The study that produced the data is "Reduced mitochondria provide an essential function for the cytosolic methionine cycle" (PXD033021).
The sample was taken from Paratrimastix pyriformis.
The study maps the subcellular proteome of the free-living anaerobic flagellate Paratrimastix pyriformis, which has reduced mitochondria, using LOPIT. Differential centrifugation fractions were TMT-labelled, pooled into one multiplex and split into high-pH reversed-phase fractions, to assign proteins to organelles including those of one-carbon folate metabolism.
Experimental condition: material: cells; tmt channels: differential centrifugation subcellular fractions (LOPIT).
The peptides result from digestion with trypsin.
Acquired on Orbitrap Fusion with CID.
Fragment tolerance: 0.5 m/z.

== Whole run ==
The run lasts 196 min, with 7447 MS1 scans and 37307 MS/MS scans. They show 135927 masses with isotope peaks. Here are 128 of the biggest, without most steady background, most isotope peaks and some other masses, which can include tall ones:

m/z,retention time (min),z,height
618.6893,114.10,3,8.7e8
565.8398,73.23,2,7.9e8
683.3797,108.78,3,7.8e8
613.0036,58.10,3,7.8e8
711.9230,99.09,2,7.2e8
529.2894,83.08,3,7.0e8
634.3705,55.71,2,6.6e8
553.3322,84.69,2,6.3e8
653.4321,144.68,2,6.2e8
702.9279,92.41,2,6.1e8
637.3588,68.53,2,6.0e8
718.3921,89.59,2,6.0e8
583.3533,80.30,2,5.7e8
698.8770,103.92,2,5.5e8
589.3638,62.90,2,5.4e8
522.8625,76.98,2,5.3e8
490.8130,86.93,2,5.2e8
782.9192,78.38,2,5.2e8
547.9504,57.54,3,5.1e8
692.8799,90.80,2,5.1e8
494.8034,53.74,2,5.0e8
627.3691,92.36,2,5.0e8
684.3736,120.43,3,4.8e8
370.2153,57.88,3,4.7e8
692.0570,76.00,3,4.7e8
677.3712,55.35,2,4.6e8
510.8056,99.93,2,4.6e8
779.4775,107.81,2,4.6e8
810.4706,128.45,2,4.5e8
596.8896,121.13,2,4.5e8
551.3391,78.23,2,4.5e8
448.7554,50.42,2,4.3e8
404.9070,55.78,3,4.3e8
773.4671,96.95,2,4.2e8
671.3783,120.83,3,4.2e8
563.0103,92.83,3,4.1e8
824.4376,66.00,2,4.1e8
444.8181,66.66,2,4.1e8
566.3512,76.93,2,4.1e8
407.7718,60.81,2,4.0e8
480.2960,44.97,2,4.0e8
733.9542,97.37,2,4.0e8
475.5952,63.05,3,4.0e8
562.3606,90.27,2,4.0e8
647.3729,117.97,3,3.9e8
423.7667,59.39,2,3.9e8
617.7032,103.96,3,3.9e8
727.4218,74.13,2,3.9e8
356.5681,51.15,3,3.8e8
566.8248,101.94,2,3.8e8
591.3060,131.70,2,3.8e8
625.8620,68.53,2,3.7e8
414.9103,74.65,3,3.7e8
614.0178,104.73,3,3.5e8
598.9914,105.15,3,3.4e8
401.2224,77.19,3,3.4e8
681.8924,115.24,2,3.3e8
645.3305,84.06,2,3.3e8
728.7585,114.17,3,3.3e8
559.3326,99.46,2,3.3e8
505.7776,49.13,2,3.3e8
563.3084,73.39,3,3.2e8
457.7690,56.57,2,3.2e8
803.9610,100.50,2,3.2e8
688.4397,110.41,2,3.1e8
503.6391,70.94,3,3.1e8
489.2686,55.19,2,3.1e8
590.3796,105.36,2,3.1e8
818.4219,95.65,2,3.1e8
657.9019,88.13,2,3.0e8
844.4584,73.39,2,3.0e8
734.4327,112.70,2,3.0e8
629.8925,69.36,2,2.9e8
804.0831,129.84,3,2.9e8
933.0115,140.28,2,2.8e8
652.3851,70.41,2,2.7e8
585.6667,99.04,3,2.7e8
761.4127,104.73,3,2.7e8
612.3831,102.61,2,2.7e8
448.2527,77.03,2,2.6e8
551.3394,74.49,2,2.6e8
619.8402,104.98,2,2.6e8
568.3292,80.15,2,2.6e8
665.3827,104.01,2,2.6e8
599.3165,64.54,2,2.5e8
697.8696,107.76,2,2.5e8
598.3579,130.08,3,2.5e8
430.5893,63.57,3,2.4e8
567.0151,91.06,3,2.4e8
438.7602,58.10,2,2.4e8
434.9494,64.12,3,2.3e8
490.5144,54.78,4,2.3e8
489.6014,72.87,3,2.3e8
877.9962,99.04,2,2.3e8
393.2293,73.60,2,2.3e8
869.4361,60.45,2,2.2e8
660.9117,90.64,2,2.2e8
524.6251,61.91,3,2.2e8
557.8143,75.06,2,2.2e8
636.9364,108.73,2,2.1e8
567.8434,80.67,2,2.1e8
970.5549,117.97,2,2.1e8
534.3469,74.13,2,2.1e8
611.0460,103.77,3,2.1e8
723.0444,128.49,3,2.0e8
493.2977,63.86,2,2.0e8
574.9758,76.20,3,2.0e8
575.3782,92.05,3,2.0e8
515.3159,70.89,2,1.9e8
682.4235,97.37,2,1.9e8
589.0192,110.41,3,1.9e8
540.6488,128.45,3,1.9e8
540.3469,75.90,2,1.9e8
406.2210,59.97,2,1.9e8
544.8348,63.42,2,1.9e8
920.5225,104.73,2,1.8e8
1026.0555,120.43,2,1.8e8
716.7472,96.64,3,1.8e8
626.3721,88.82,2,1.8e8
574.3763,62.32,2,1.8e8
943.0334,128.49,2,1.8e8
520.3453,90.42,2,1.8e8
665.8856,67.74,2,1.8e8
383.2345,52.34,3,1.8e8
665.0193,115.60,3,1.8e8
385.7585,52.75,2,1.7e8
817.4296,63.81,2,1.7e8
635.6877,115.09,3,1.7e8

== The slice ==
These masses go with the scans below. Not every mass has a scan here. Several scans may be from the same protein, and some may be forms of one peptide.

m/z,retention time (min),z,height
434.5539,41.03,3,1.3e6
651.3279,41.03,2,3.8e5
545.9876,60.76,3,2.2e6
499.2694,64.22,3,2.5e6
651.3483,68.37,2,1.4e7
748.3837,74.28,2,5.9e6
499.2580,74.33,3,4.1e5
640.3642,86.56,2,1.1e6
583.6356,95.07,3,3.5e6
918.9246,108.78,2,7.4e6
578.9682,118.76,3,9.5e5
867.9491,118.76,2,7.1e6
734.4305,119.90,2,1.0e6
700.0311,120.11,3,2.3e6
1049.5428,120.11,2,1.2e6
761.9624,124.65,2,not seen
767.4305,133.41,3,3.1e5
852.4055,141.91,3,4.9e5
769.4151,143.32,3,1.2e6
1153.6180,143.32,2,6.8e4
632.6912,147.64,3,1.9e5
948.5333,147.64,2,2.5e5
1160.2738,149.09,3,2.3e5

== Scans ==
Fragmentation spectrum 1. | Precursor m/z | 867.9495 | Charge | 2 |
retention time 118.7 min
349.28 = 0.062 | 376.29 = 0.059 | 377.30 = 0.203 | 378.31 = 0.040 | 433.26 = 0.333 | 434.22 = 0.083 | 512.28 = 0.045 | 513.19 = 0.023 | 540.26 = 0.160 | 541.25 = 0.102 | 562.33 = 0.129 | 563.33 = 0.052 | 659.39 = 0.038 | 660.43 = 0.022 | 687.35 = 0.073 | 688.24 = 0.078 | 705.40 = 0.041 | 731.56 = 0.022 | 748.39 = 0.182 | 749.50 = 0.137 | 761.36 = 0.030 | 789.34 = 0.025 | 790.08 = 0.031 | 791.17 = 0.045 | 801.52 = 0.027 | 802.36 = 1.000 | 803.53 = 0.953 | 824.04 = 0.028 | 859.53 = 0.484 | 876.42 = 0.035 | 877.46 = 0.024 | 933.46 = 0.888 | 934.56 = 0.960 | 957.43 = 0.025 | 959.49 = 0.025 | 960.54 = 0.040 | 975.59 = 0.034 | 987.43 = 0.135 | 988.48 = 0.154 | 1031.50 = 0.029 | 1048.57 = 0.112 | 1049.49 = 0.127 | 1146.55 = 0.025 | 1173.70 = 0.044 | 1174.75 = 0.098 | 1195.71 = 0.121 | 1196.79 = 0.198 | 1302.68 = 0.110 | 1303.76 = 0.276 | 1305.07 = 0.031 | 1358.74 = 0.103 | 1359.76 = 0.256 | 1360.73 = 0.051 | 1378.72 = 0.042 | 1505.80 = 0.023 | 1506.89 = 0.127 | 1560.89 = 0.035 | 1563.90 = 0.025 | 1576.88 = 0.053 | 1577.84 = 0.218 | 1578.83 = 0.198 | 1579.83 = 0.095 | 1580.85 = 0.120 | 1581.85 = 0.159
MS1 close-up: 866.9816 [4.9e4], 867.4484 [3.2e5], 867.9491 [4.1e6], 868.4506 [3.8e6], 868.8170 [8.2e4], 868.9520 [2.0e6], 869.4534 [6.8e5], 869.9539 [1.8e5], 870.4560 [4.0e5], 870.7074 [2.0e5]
Ranked matches:
* [TMT6plex]-FYFDGQWEGK[TMT6plex] | confident
Peaks accounted for: 376.29 = y1; 433.26 = y2; 562.33 = y3; 748.39 = y4; 876.42 = y5; 933.46 = y6; 1048.57 = y7; 1195.71 = y8; 1358.74 = y9; 377.30 = b1; 540.26 = b2; 687.35 = b3; 802.36 = b4; 987.43 = b6; 1302.68 = b8; 1359.76 = b9; 1031.50 = y7-17; 349.28 = a1; 512.28 = a2; 659.39 = a3; 959.49 = a6; 378.31 = b1 13C; 434.22 = y2 13C; 563.33 = y3 13C; 877.46 = y5 13C; 1360.73 = b9 13C

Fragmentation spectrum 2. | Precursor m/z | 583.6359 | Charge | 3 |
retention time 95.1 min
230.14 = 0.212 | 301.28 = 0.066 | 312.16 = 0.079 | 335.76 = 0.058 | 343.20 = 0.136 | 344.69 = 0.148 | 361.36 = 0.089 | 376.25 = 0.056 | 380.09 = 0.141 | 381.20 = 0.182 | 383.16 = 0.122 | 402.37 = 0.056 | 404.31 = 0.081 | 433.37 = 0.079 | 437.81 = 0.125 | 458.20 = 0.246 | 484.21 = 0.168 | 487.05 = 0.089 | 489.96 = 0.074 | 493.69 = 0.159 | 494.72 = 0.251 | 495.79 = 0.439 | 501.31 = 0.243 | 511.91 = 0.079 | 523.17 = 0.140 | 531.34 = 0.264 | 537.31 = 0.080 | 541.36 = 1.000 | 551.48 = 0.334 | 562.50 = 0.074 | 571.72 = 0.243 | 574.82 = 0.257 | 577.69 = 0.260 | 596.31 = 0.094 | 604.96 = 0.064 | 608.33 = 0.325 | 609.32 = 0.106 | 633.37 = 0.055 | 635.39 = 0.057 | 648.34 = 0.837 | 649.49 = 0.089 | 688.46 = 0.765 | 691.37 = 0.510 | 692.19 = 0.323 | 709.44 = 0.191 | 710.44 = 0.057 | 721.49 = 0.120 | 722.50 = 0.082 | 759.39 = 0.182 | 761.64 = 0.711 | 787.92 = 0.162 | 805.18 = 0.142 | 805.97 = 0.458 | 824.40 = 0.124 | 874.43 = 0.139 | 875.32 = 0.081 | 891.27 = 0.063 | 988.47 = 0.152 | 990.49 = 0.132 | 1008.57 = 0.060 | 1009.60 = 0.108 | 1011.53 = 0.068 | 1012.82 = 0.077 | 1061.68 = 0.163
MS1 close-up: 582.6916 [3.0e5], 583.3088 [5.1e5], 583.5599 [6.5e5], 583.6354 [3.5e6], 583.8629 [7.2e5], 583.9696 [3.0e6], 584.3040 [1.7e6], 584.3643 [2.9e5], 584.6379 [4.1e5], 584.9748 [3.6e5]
Ranked matches:
* [TMT6plex]-WDETINM[Oxidation]RVPSR | unlikely
Peaks accounted for: 458.20 = y4; 531.34 = b2; 874.43 = b5; 787.92 = b11^2; 494.72 = b6^2 or y8^2; 761.64 = y6 or b4; 988.47 = b6 or y8; 875.32 = b5 13C

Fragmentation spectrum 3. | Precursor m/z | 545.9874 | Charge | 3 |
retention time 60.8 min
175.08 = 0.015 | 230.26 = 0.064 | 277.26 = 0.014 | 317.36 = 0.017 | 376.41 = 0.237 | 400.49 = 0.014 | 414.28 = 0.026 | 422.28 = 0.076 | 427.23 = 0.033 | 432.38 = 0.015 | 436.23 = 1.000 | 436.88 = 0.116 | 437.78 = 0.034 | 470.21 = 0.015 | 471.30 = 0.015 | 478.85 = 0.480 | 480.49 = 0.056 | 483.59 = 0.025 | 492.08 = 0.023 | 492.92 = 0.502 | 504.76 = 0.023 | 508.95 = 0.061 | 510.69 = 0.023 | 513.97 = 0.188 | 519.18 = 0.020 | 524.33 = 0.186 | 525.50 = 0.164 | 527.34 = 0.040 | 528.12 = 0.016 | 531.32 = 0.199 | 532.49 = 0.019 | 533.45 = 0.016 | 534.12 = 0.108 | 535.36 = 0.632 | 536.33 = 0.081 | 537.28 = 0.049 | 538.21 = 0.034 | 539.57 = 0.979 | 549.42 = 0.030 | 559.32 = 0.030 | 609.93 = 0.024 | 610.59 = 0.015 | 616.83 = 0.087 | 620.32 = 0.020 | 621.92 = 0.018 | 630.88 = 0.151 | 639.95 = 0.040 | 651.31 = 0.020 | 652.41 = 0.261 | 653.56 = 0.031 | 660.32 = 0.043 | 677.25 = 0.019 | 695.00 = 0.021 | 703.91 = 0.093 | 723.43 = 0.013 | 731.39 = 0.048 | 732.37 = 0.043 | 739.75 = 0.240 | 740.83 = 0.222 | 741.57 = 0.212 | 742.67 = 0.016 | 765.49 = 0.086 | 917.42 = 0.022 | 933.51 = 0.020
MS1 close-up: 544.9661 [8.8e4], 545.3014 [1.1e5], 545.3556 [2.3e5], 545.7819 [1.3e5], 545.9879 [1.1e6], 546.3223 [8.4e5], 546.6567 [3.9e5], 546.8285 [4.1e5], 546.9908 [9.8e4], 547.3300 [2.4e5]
Ranked matches: no confident match

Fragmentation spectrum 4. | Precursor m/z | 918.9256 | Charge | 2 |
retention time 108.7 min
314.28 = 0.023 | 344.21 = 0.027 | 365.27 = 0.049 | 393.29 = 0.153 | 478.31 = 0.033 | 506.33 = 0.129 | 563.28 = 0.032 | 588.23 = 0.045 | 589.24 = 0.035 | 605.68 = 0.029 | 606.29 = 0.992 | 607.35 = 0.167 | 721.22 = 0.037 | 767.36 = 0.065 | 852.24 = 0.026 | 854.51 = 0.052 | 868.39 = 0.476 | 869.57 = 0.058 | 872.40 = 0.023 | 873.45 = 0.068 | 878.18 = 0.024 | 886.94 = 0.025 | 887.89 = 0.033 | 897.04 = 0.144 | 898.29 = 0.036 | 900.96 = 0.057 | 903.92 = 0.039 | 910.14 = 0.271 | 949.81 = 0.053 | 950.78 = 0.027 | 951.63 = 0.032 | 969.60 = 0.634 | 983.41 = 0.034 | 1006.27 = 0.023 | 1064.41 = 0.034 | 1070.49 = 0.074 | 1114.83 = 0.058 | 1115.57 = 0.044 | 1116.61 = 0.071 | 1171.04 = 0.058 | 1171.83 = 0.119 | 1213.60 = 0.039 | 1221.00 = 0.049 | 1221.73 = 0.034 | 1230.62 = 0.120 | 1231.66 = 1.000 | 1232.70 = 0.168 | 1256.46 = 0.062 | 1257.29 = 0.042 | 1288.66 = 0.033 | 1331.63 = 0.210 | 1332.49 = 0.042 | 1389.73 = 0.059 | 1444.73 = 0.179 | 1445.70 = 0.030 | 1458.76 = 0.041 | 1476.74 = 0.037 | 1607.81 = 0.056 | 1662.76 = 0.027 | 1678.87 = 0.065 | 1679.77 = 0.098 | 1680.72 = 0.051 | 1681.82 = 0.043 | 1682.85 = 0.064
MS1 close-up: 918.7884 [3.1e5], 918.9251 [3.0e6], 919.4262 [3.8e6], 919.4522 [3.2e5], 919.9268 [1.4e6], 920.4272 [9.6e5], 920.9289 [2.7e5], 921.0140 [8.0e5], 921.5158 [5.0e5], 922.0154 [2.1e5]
Ranked matches:
* [TMT6plex]-YLTC[Carbamidomethyl]SDFDGTSWR | confident
Peaks accounted for: 606.29 = y5; 868.39 = y7; 983.41 = y8; 1070.49 = y9; 1230.62 = y10; 1331.63 = y11; 1444.73 = y12; 393.29 = b1; 506.33 = b2; 767.36 = b4; 854.51 = b5; 969.60 = b6; 1116.61 = b7; 1231.66 = b8; 1288.66 = b9; 1389.73 = b10; 1476.74 = b11; 1662.76 = b12; 344.21 = y2-17; 951.63 = b6-18; 1458.76 = b11-18; 365.27 = a1; 478.31 = a2; 910.14 = prec-18^2; 869.57 = y7 13C; 1232.70 = b8 13C; 1332.49 = y11 13C; 1445.70 = y12 13C

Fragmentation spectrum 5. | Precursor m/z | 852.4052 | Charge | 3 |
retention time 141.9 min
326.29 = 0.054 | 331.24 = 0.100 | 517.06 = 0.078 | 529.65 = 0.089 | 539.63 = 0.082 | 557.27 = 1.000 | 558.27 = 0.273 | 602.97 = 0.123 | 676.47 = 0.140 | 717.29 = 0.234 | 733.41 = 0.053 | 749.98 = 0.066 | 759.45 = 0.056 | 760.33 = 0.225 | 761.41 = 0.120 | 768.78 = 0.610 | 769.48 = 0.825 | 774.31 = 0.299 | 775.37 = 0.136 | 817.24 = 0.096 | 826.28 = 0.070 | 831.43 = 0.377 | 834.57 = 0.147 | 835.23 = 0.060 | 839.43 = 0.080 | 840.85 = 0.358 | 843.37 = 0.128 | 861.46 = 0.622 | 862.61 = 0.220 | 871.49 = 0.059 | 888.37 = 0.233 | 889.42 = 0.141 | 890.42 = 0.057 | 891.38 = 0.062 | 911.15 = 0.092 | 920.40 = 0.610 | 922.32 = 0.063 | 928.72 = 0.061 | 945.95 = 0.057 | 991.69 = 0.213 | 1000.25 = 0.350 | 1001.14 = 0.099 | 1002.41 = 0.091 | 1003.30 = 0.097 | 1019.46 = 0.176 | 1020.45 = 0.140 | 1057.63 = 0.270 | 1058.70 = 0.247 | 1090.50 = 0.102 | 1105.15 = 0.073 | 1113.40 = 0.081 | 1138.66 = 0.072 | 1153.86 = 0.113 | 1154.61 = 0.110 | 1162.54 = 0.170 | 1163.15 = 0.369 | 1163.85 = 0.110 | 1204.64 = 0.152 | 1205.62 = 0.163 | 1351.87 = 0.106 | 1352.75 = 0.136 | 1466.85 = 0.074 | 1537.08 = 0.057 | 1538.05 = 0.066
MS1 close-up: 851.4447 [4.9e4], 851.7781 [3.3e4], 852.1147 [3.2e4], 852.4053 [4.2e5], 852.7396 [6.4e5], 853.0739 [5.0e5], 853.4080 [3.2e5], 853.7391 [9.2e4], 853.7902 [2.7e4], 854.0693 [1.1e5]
Ranked matches:
* [TMT6plex]-TADGWTPVFFNAMNGC[Carbamidomethyl]PEVGR | confident
Peaks accounted for: 557.27 = y5; 717.29 = y6; 774.31 = y7; 888.37 = y8; 1019.46 = y9; 1090.50 = y10; 749.98 = y13^2; 991.69 = y17^2; 760.33 = b5; 861.46 = b6; 1057.63 = b8; 1204.64 = b9; 733.41 = b11^2; 768.78 = b12^2; 834.57 = b13^2; 891.38 = b14^2; 920.40 = b15^2; 1000.25 = b16^2; 1162.54 = b19^2; 871.49 = y8-17; 1002.41 = y9-17; 843.37 = b6-18; 911.15 = b15-18^2; 331.24 = y3 or b1; 602.97 = y11^2 or b9^2; 676.47 = y12^2 or b10^2; 1113.40 = y20^2 or b18^2; 558.27 = y5 13C; 761.41 = b5 13C; 775.37 = y7 13C; 862.61 = b6 13C; 889.42 = y8 13C; 1020.45 = y9 13C

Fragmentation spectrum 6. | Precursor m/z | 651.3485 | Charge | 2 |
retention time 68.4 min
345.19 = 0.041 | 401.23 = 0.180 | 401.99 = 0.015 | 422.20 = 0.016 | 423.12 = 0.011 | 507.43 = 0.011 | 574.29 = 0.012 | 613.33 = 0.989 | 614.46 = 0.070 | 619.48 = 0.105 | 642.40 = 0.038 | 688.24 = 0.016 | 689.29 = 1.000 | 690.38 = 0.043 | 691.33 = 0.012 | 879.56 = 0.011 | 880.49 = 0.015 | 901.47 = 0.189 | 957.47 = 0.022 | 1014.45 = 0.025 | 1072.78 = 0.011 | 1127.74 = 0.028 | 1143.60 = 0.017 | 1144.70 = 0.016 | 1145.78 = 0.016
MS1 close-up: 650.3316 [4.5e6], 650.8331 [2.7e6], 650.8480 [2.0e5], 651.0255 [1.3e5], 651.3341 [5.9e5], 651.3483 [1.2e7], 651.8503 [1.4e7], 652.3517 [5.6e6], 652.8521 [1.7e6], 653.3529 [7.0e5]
Ranked matches:
* [TMT6plex]-DQTDPDLIR | confident
Peaks accounted for: 401.23 = y3; 613.33 = y5; 957.47 = y8; 345.19 = b1; 574.29 = b3; 689.29 = b4; 901.47 = b6; 1014.45 = b7; 1127.74 = b8; 642.40 = prec-18^2; 614.46 = y5 13C; 690.38 = b4 13C

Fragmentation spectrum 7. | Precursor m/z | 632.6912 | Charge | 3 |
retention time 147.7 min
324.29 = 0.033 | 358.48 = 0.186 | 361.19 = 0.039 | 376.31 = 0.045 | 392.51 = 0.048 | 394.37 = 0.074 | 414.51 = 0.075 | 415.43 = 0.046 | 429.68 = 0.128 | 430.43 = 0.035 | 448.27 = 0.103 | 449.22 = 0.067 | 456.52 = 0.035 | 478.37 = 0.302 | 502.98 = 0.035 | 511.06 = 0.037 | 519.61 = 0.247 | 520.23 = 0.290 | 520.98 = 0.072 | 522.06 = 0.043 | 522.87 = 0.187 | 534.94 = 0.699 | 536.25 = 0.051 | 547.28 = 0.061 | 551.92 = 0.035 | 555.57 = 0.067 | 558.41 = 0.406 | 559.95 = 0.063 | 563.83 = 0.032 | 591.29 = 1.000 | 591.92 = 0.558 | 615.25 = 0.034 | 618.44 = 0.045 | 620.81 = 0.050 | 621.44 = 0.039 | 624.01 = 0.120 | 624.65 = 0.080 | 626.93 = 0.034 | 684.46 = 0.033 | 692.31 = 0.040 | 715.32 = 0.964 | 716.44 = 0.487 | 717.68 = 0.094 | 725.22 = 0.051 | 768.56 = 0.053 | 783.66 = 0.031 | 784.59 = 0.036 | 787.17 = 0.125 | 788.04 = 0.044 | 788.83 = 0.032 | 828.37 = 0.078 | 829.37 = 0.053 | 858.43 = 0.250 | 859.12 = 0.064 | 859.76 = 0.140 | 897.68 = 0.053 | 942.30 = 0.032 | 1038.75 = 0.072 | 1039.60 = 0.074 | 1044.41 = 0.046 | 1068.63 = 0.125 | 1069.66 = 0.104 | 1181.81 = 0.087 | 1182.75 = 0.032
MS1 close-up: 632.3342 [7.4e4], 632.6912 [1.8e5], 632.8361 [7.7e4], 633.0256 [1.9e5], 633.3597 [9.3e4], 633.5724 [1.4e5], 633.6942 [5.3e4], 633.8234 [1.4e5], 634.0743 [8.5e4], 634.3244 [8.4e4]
Ranked matches:
* [TMT6plex]-PSPFEAPLLPAVSWR | confident
Peaks accounted for: 361.19 = y2; 448.27 = y3; 547.28 = y4; 618.44 = y5; 715.32 = y6; 358.48 = y6^2; 828.37 = y7; 1038.75 = y9; 520.23 = y9^2; 555.57 = y10^2; 858.43 = b6; 429.68 = b6^2; 478.37 = b7^2; 1068.63 = b8; 534.94 = b8^2; 1181.81 = b9; 591.29 = b9^2; 768.56 = b13^2; 716.44 = y6 13C; 829.37 = y7 13C; 1069.66 = b8 13C; 1182.75 = b9 13C

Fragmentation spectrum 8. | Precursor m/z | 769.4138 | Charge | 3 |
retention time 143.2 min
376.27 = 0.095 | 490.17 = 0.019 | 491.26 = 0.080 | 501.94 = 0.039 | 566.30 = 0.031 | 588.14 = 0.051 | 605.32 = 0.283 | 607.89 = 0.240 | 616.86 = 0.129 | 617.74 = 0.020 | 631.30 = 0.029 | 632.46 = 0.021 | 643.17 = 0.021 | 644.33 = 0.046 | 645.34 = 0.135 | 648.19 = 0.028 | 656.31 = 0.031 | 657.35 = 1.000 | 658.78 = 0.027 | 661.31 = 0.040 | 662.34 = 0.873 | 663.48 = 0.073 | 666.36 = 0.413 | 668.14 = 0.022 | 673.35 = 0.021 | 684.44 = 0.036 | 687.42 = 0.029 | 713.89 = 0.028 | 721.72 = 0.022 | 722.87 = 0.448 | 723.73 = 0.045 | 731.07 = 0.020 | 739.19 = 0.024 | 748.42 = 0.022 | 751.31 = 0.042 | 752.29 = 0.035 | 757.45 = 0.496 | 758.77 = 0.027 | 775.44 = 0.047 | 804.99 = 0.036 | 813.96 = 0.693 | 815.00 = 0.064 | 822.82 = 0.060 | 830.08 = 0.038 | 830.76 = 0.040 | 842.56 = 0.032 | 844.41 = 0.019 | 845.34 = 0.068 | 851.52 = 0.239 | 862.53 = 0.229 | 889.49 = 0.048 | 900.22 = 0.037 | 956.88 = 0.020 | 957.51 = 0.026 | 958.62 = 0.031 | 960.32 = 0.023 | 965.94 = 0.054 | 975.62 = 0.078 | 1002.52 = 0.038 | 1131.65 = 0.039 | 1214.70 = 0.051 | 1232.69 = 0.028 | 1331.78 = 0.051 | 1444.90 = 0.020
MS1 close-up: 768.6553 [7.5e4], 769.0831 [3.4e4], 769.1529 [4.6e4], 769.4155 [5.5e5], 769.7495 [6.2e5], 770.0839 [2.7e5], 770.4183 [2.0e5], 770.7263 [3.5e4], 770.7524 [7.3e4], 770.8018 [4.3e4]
Ranked matches:
* [TMT6plex]-WTDEQIETVLSIGNDK[TMT6plex] | confident
Peaks accounted for: 376.27 = y1; 491.26 = y2; 605.32 = y3; 662.34 = y4; 775.44 = y5; 862.53 = y6; 975.62 = y7; 889.49 = b5; 1002.52 = b6; 1131.65 = b7; 1232.69 = b8; 616.86 = b8^2; 1331.78 = b9; 666.36 = b9^2; 722.87 = b10^2; 851.52 = b13^2; 965.94 = b15^2; 645.34 = y4-17; 958.62 = y7-17; 607.89 = b8-18^2; 657.35 = b9-18^2; 713.89 = b10-18^2; 813.96 = b12-18^2; 757.45 = b11-18^2 or y5-18; 663.48 = y4 13C

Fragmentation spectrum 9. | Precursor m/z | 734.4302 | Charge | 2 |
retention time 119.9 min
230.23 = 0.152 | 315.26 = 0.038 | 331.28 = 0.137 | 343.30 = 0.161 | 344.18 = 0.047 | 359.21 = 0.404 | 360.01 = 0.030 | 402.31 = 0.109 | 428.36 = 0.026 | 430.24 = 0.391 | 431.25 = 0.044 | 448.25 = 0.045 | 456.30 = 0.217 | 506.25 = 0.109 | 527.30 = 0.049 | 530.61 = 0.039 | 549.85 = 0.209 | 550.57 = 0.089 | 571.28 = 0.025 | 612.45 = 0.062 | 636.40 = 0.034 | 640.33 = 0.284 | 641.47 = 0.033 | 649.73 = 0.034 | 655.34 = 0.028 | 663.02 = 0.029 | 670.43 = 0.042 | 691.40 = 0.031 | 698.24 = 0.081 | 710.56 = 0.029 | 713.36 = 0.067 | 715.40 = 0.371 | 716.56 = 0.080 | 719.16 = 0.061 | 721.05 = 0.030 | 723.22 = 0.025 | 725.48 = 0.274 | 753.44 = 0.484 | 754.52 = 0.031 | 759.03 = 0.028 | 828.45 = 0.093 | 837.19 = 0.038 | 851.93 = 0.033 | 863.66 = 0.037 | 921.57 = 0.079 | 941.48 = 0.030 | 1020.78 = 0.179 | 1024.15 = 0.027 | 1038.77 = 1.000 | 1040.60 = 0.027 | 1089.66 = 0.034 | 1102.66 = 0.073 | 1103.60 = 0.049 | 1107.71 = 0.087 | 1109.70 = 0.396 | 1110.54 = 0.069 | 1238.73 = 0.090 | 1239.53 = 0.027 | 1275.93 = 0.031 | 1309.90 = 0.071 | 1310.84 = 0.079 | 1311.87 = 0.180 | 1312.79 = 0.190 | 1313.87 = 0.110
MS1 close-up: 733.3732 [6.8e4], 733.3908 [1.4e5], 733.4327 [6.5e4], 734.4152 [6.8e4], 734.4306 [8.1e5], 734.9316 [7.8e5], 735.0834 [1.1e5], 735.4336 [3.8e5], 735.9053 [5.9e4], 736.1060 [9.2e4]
Relative to scan 7, the neutral mass is about 428.21 Da lighter. Shared peaks include scan 7's y3, y6, y7 and y9. Moved by the same mass: scan 7's b6 to 430.24 (b2 here), b8 to 640.33 (b4 here), b9 to 753.44 (b5 here).
Ranked matches:
* [TMT6plex]-EAPLLPAVSWR | confident
Peaks accounted for: 448.25 = y3; 715.40 = y6; 828.45 = y7; 941.48 = y8; 1038.77 = y9; 1109.70 = y10; 359.21 = b1; 430.24 = b2; 527.30 = b3; 640.33 = b4; 753.44 = b5; 921.57 = b7; 1020.78 = b8; 1107.71 = b9; 343.30 = y2-18; 1089.66 = b9-18; 331.28 = a1; 402.31 = a2; 612.45 = a4; 641.47 = b4 13C; 716.56 = y6 13C; 754.52 = b5 13C; 1110.54 = y10 13C

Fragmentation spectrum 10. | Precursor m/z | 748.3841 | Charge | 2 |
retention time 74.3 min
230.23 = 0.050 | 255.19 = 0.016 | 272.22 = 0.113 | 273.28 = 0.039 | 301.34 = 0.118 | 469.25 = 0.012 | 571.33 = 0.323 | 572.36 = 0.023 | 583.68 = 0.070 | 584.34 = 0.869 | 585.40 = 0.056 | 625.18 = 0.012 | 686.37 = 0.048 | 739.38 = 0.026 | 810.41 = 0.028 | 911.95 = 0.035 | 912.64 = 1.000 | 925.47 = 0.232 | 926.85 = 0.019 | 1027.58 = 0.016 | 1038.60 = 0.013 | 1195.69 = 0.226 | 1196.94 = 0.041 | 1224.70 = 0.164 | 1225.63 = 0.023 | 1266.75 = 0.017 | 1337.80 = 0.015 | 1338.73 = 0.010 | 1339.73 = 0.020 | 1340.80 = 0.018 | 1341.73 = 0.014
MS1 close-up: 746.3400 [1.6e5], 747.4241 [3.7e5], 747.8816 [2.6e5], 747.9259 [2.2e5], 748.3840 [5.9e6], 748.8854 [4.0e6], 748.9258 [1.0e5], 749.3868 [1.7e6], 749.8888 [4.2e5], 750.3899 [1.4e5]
Ranked matches:
* [TMT6plex]-APADPEDLGEPR | confident
Peaks accounted for: 272.22 = y2; 571.33 = y5; 686.37 = y6; 912.64 = y8; 1195.69 = y11; 301.34 = b1; 584.34 = b4; 810.41 = b6; 925.47 = b7; 1038.60 = b8; 1224.70 = b10; 739.38 = prec-18^2; 572.36 = y5 13C; 585.40 = b4 13C; 1225.63 = b10 13C

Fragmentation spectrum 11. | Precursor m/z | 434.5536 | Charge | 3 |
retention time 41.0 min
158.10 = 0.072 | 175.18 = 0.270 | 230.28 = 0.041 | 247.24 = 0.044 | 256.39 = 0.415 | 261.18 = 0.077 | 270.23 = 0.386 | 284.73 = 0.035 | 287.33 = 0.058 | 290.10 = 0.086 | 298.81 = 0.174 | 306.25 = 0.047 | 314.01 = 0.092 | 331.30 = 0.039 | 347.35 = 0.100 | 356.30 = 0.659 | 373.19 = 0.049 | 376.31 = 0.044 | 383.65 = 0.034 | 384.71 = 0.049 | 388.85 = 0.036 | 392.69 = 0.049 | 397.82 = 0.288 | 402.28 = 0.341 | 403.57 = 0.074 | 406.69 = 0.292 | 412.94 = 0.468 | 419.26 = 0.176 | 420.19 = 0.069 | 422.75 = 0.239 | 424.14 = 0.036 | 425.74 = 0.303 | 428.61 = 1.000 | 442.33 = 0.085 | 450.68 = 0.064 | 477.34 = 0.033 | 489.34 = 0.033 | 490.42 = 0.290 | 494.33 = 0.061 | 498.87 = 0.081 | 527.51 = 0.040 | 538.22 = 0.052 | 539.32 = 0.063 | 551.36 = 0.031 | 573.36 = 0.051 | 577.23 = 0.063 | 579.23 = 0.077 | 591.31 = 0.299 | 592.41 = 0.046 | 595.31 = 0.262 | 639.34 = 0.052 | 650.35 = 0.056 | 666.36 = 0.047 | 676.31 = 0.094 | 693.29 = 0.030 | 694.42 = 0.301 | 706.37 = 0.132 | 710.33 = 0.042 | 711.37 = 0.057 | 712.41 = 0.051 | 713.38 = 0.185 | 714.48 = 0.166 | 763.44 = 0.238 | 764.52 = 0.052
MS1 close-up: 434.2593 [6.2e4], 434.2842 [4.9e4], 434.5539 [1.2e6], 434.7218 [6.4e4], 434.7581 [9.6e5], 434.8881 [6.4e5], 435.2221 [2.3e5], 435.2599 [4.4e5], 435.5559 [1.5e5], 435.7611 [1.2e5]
Ranked matches:
* [TMT6plex]-GDHGDTALMR | confident
Peaks accounted for: 175.18 = y1; 306.25 = y2; 419.26 = y3; 490.42 = y4; 591.31 = y5; 706.37 = y6; 763.44 = y7; 402.28 = b2; 539.32 = b3; 270.23 = b3^2; 298.81 = b4^2; 711.37 = b5; 356.30 = b5^2; 406.69 = b6^2; 498.87 = b8^2; 158.10 = y1-17; 347.35 = b5-18^2; 397.82 = b6-18^2; 428.61 = prec-18^3; 420.19 = y3 13C; 592.41 = y5 13C; 764.52 = y7 13C

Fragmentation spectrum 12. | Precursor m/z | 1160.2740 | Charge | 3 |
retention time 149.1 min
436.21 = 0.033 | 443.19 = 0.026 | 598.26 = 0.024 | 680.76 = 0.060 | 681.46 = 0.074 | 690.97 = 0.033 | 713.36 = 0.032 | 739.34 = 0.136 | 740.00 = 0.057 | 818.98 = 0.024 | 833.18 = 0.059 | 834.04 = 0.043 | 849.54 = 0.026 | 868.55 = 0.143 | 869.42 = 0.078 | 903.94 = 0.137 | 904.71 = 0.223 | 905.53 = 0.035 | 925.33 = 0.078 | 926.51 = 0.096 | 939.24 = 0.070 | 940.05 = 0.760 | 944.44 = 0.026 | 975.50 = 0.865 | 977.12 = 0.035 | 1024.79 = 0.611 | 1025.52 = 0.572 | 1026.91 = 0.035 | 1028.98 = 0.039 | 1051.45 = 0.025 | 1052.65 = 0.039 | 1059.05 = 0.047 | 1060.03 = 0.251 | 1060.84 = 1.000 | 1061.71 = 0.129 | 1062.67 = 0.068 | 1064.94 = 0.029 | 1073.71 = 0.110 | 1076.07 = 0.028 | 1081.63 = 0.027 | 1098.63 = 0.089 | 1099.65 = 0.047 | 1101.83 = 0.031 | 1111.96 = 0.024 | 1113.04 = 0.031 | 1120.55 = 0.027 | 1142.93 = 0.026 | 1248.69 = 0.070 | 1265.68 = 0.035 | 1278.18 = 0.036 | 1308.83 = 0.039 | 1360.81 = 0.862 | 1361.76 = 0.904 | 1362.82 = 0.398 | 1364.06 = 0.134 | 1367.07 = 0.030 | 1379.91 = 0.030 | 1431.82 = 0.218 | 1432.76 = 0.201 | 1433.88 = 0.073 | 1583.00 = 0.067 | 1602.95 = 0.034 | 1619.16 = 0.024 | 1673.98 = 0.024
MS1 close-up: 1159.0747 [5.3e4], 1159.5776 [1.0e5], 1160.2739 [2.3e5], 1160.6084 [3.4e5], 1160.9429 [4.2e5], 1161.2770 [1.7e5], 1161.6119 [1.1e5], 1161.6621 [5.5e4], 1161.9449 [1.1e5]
Ranked matches: no confident match

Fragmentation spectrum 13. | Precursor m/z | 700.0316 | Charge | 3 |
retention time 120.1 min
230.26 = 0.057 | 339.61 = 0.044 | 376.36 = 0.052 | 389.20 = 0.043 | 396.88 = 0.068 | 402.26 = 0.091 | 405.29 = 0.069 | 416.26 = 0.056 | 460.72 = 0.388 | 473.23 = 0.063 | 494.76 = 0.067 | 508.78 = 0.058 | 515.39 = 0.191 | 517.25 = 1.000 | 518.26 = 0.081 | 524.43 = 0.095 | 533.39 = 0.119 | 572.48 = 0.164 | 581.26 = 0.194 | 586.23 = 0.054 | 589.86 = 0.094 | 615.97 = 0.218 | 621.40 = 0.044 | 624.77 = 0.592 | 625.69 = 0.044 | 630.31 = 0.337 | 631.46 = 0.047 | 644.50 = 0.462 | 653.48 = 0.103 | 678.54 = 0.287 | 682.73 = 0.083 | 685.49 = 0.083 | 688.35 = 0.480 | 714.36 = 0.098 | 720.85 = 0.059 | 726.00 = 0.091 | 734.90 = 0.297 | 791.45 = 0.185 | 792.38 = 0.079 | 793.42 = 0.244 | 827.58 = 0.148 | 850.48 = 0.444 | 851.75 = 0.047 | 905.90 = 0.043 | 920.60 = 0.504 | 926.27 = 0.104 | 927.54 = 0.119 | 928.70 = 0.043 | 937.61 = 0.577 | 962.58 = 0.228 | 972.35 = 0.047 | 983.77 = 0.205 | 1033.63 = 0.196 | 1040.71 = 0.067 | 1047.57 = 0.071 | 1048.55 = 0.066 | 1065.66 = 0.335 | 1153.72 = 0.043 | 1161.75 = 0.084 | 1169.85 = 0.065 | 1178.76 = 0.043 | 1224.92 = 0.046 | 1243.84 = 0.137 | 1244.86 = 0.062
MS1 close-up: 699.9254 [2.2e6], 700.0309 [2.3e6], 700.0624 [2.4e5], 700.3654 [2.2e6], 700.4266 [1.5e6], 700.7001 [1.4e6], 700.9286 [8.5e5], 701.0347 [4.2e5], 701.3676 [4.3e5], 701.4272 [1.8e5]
Ranked matches:
* [TMT6plex]-DGLYNQLQSGYLDNLR | confident
Peaks accounted for: 517.25 = y4; 630.31 = y5; 793.42 = y6; 850.48 = y7; 937.61 = y8; 1065.66 = y9; 533.39 = y9^2; 1178.76 = y10; 589.86 = y10^2; 515.39 = b3; 678.54 = b4; 920.60 = b6; 1033.63 = b7; 1161.75 = b8; 624.77 = b9^2; 653.48 = b10^2; 734.90 = b11^2; 791.45 = b12^2; 962.58 = b15^2; 1047.57 = y9-18; 524.43 = y9-18^2; 572.48 = b8-18^2; 615.97 = b9-18^2; 644.50 = b10-18^2; 726.00 = b11-18^2; 402.26 = y3 or b2; 518.26 = y4 13C; 631.46 = y5 13C

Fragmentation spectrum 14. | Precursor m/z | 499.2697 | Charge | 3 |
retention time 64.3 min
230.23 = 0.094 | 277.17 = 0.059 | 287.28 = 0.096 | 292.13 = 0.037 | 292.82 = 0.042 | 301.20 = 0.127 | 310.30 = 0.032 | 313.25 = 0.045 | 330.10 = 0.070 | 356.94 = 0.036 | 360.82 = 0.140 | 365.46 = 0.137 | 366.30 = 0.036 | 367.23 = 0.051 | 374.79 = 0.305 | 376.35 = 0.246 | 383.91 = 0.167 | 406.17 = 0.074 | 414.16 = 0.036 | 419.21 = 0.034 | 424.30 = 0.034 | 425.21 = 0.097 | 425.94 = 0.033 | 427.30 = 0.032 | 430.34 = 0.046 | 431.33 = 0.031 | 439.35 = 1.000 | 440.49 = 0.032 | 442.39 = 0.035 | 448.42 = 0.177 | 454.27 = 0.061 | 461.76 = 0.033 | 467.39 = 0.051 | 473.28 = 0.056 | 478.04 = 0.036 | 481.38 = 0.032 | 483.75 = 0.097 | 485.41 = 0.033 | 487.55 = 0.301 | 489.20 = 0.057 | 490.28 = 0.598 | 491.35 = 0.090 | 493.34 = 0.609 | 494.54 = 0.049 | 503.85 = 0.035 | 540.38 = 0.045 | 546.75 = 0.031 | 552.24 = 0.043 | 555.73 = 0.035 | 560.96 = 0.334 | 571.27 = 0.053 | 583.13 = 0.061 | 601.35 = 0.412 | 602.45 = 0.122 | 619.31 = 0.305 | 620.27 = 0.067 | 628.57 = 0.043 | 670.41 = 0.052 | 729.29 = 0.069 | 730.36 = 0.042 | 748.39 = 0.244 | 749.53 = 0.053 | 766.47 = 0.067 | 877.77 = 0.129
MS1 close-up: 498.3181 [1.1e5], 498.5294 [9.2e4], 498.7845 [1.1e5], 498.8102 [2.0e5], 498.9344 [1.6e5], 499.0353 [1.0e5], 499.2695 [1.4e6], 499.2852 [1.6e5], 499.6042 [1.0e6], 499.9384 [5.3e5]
Ranked matches:
* [TMT6plex]-HSFFEENK[TMT6plex] | confident
Peaks accounted for: 376.35 = y1; 490.28 = y2; 619.31 = y3; 448.42 = y5^2; 367.23 = b1; 454.27 = b2; 601.35 = b3; 301.20 = b3^2; 439.35 = b5^2; 503.85 = b6^2; 560.96 = b7^2; 473.28 = y2-17; 374.79 = y4^2 or b4^2; 748.39 = y4 or b4; 493.34 = prec-18^3; 491.35 = y2 13C; 602.45 = b3 13C; 620.27 = y3 13C

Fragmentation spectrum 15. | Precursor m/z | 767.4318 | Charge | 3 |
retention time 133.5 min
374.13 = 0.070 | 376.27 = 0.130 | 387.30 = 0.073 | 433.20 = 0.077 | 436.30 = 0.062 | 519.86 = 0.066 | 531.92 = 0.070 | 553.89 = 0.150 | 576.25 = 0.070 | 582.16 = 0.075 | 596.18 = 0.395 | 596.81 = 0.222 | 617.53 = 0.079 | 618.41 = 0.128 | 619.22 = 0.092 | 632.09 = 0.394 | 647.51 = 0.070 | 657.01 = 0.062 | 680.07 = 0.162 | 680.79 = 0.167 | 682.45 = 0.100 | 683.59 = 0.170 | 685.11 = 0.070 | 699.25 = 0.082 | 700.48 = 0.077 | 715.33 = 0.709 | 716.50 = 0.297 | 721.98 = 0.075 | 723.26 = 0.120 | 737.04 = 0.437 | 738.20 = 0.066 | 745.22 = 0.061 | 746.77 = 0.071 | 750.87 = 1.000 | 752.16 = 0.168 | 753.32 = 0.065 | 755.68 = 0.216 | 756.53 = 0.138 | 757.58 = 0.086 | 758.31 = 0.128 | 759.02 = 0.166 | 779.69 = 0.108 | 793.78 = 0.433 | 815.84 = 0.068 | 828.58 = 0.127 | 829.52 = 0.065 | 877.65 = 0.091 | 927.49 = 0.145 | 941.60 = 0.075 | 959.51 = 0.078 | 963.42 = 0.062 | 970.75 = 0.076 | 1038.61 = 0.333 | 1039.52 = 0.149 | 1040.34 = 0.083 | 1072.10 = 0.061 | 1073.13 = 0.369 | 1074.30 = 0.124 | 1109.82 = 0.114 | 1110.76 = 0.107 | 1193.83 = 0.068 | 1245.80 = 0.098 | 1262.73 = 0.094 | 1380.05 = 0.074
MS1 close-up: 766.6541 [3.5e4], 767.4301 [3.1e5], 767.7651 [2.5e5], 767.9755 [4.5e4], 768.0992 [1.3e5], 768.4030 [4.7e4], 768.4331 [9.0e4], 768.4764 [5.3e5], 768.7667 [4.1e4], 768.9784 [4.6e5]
Relative to scan 7, the neutral mass is about 404.22 Da heavier. The peaks in common include that scan's y5, y6, y7, y9 and y9^2. Shifted by that mass, divided by the ion's charge: that scan's b6 to 1262.73 (b9 here), b6^2 to 632.09 (b9^2 here), b7^2 to 680.79 (b10^2 here), b8^2 to 737.04 (b11^2 here), b9^2 to 793.78 (b12^2 here).
Ranked matches:
* [TMT6plex]-TFRPSPFEAPLLPAVSWR | confident
Peaks accounted for: 618.41 = y5; 715.33 = y6; 828.58 = y7; 941.60 = y8; 1038.61 = y9; 519.86 = y9^2; 1109.82 = y10; 531.92 = b7^2; 596.18 = b8^2; 1262.73 = b9; 632.09 = b9^2; 680.79 = b10^2; 737.04 = b11^2; 793.78 = b12^2; 877.65 = b14^2; 927.49 = b15^2; 970.75 = b16^2; 617.53 = b3-17; 716.50 = y6 13C; 829.52 = y7 13C; 1039.52 = y9 13C

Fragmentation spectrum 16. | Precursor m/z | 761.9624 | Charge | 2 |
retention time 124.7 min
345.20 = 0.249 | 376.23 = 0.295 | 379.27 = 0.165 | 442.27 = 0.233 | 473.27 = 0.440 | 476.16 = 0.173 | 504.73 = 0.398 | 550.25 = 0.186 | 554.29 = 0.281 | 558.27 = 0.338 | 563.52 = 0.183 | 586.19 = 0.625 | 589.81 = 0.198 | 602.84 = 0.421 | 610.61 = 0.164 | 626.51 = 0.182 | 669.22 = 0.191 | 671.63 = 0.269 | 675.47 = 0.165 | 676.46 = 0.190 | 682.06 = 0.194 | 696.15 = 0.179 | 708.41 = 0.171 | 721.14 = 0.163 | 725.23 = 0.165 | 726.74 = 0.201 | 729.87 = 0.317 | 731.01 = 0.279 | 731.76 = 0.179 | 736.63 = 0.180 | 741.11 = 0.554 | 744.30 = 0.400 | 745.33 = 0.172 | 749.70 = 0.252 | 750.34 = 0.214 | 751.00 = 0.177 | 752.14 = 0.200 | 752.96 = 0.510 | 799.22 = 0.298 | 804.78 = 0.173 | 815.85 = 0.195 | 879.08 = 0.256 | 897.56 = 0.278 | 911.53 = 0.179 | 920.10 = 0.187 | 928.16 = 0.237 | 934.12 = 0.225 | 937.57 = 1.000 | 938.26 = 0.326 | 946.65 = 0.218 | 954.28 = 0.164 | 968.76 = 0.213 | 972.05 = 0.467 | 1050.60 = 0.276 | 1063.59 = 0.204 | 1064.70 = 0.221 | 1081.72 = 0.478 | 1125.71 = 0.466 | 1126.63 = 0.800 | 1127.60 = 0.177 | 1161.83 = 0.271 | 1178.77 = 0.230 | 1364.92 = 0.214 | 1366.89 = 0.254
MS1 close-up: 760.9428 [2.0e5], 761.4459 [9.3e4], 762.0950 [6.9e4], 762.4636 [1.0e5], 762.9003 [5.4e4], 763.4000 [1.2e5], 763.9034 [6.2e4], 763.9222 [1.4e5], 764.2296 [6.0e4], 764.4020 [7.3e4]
Ranked matches:
* [TMT6plex]-DQLPLTALPLGR | confident
Peaks accounted for: 442.27 = y4; 626.51 = y6; 937.57 = y9; 1050.60 = y10; 473.27 = b2; 586.19 = b3; 897.56 = b6; 968.76 = b7; 1081.72 = b8; 1063.59 = b8-18; 1064.70 = b8-17; 558.27 = a3; 345.20 = b1 or y3; 1178.77 = y11 or b9; 752.96 = prec-18^2

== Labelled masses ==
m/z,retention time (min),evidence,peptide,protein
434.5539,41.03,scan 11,[TMT6plex]-GDHGDTALMR,B30.2/SPRY domain-containing protein (A0ABQ8UBA0)
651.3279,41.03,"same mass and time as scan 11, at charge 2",[TMT6plex]-GDHGDTALMR,B30.2/SPRY domain-containing protein (A0ABQ8UBA0)
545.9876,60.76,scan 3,not assigned,-
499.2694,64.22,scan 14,[TMT6plex]-HSFFEENK[TMT6plex],B30.2/SPRY domain-containing protein (A0ABQ8UBA0)
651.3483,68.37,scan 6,[TMT6plex]-DQTDPDLIR,Alpha amylase (A0ABQ8UMR9)
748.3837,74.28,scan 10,[TMT6plex]-APADPEDLGEPR,B30.2/SPRY domain-containing protein (A0ABQ8UBA0)
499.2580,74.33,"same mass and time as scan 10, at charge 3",[TMT6plex]-APADPEDLGEPR,B30.2/SPRY domain-containing protein (A0ABQ8UBA0)
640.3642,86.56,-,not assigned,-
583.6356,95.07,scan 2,[TMT6plex]-WDETINM[Oxidation]RVPSR (only a guess),"ADP-ribosylation factor GTPase-activating protein AGD12 (A0ABQ8UG11), if the peptide is right"
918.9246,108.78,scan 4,[TMT6plex]-YLTC[Carbamidomethyl]SDFDGTSWR,Alpha amylase (A0ABQ8UMR9)
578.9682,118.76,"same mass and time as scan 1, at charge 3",[TMT6plex]-FYFDGQWEGK[TMT6plex],Alpha amylase (A0ABQ8UMR9)
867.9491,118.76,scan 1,[TMT6plex]-FYFDGQWEGK[TMT6plex],Alpha amylase (A0ABQ8UMR9)
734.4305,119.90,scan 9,[TMT6plex]-EAPLLPAVSWR,B30.2/SPRY domain-containing protein (A0ABQ8UBA0)
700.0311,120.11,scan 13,[TMT6plex]-DGLYNQLQSGYLDNLR,Alpha amylase (A0ABQ8UMR9)
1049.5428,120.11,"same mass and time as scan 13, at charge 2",[TMT6plex]-DGLYNQLQSGYLDNLR,Alpha amylase (A0ABQ8UMR9)
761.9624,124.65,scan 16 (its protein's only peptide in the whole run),[TMT6plex]-DQLPLTALPLGR,Uncharacterized protein (A0ABQ8USZ8) (rests on one peptide)
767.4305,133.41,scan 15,[TMT6plex]-TFRPSPFEAPLLPAVSWR,B30.2/SPRY domain-containing protein (A0ABQ8UBA0)
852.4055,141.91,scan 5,[TMT6plex]-TADGWTPVFFNAMNGC[Carbamidomethyl]PEVGR,B30.2/SPRY domain-containing protein (A0ABQ8UBA0)
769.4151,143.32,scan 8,[TMT6plex]-WTDEQIETVLSIGNDK[TMT6plex],ADP-ribosylation factor GTPase-activating protein AGD12 (A0ABQ8UG11)
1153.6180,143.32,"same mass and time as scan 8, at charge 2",[TMT6plex]-WTDEQIETVLSIGNDK[TMT6plex],ADP-ribosylation factor GTPase-activating protein AGD12 (A0ABQ8UG11)
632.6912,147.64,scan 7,[TMT6plex]-PSPFEAPLLPAVSWR,B30.2/SPRY domain-containing protein (A0ABQ8UBA0)
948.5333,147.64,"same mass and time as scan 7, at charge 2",[TMT6plex]-PSPFEAPLLPAVSWR,B30.2/SPRY domain-containing protein (A0ABQ8UBA0)
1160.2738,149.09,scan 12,not assigned,-

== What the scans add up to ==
- Scans 1, 4, 6 and 13: 4 peptides of Alpha amylase (PAPYR_4149, A0ABQ8UMR9). These scans cover residues 84-92, 303-318, 366-375 and 418-430 of its 507 residues.
- Scans 5, 7, 9, 10, 11, 14 and 15: 7 peptides of B30.2/SPRY domain-containing protein (PAPYR_9781, A0ABQ8UBA0). These scans cover residues 6-13, 106-123, 414-434, 532-541 and 665-676 of its 946 residues.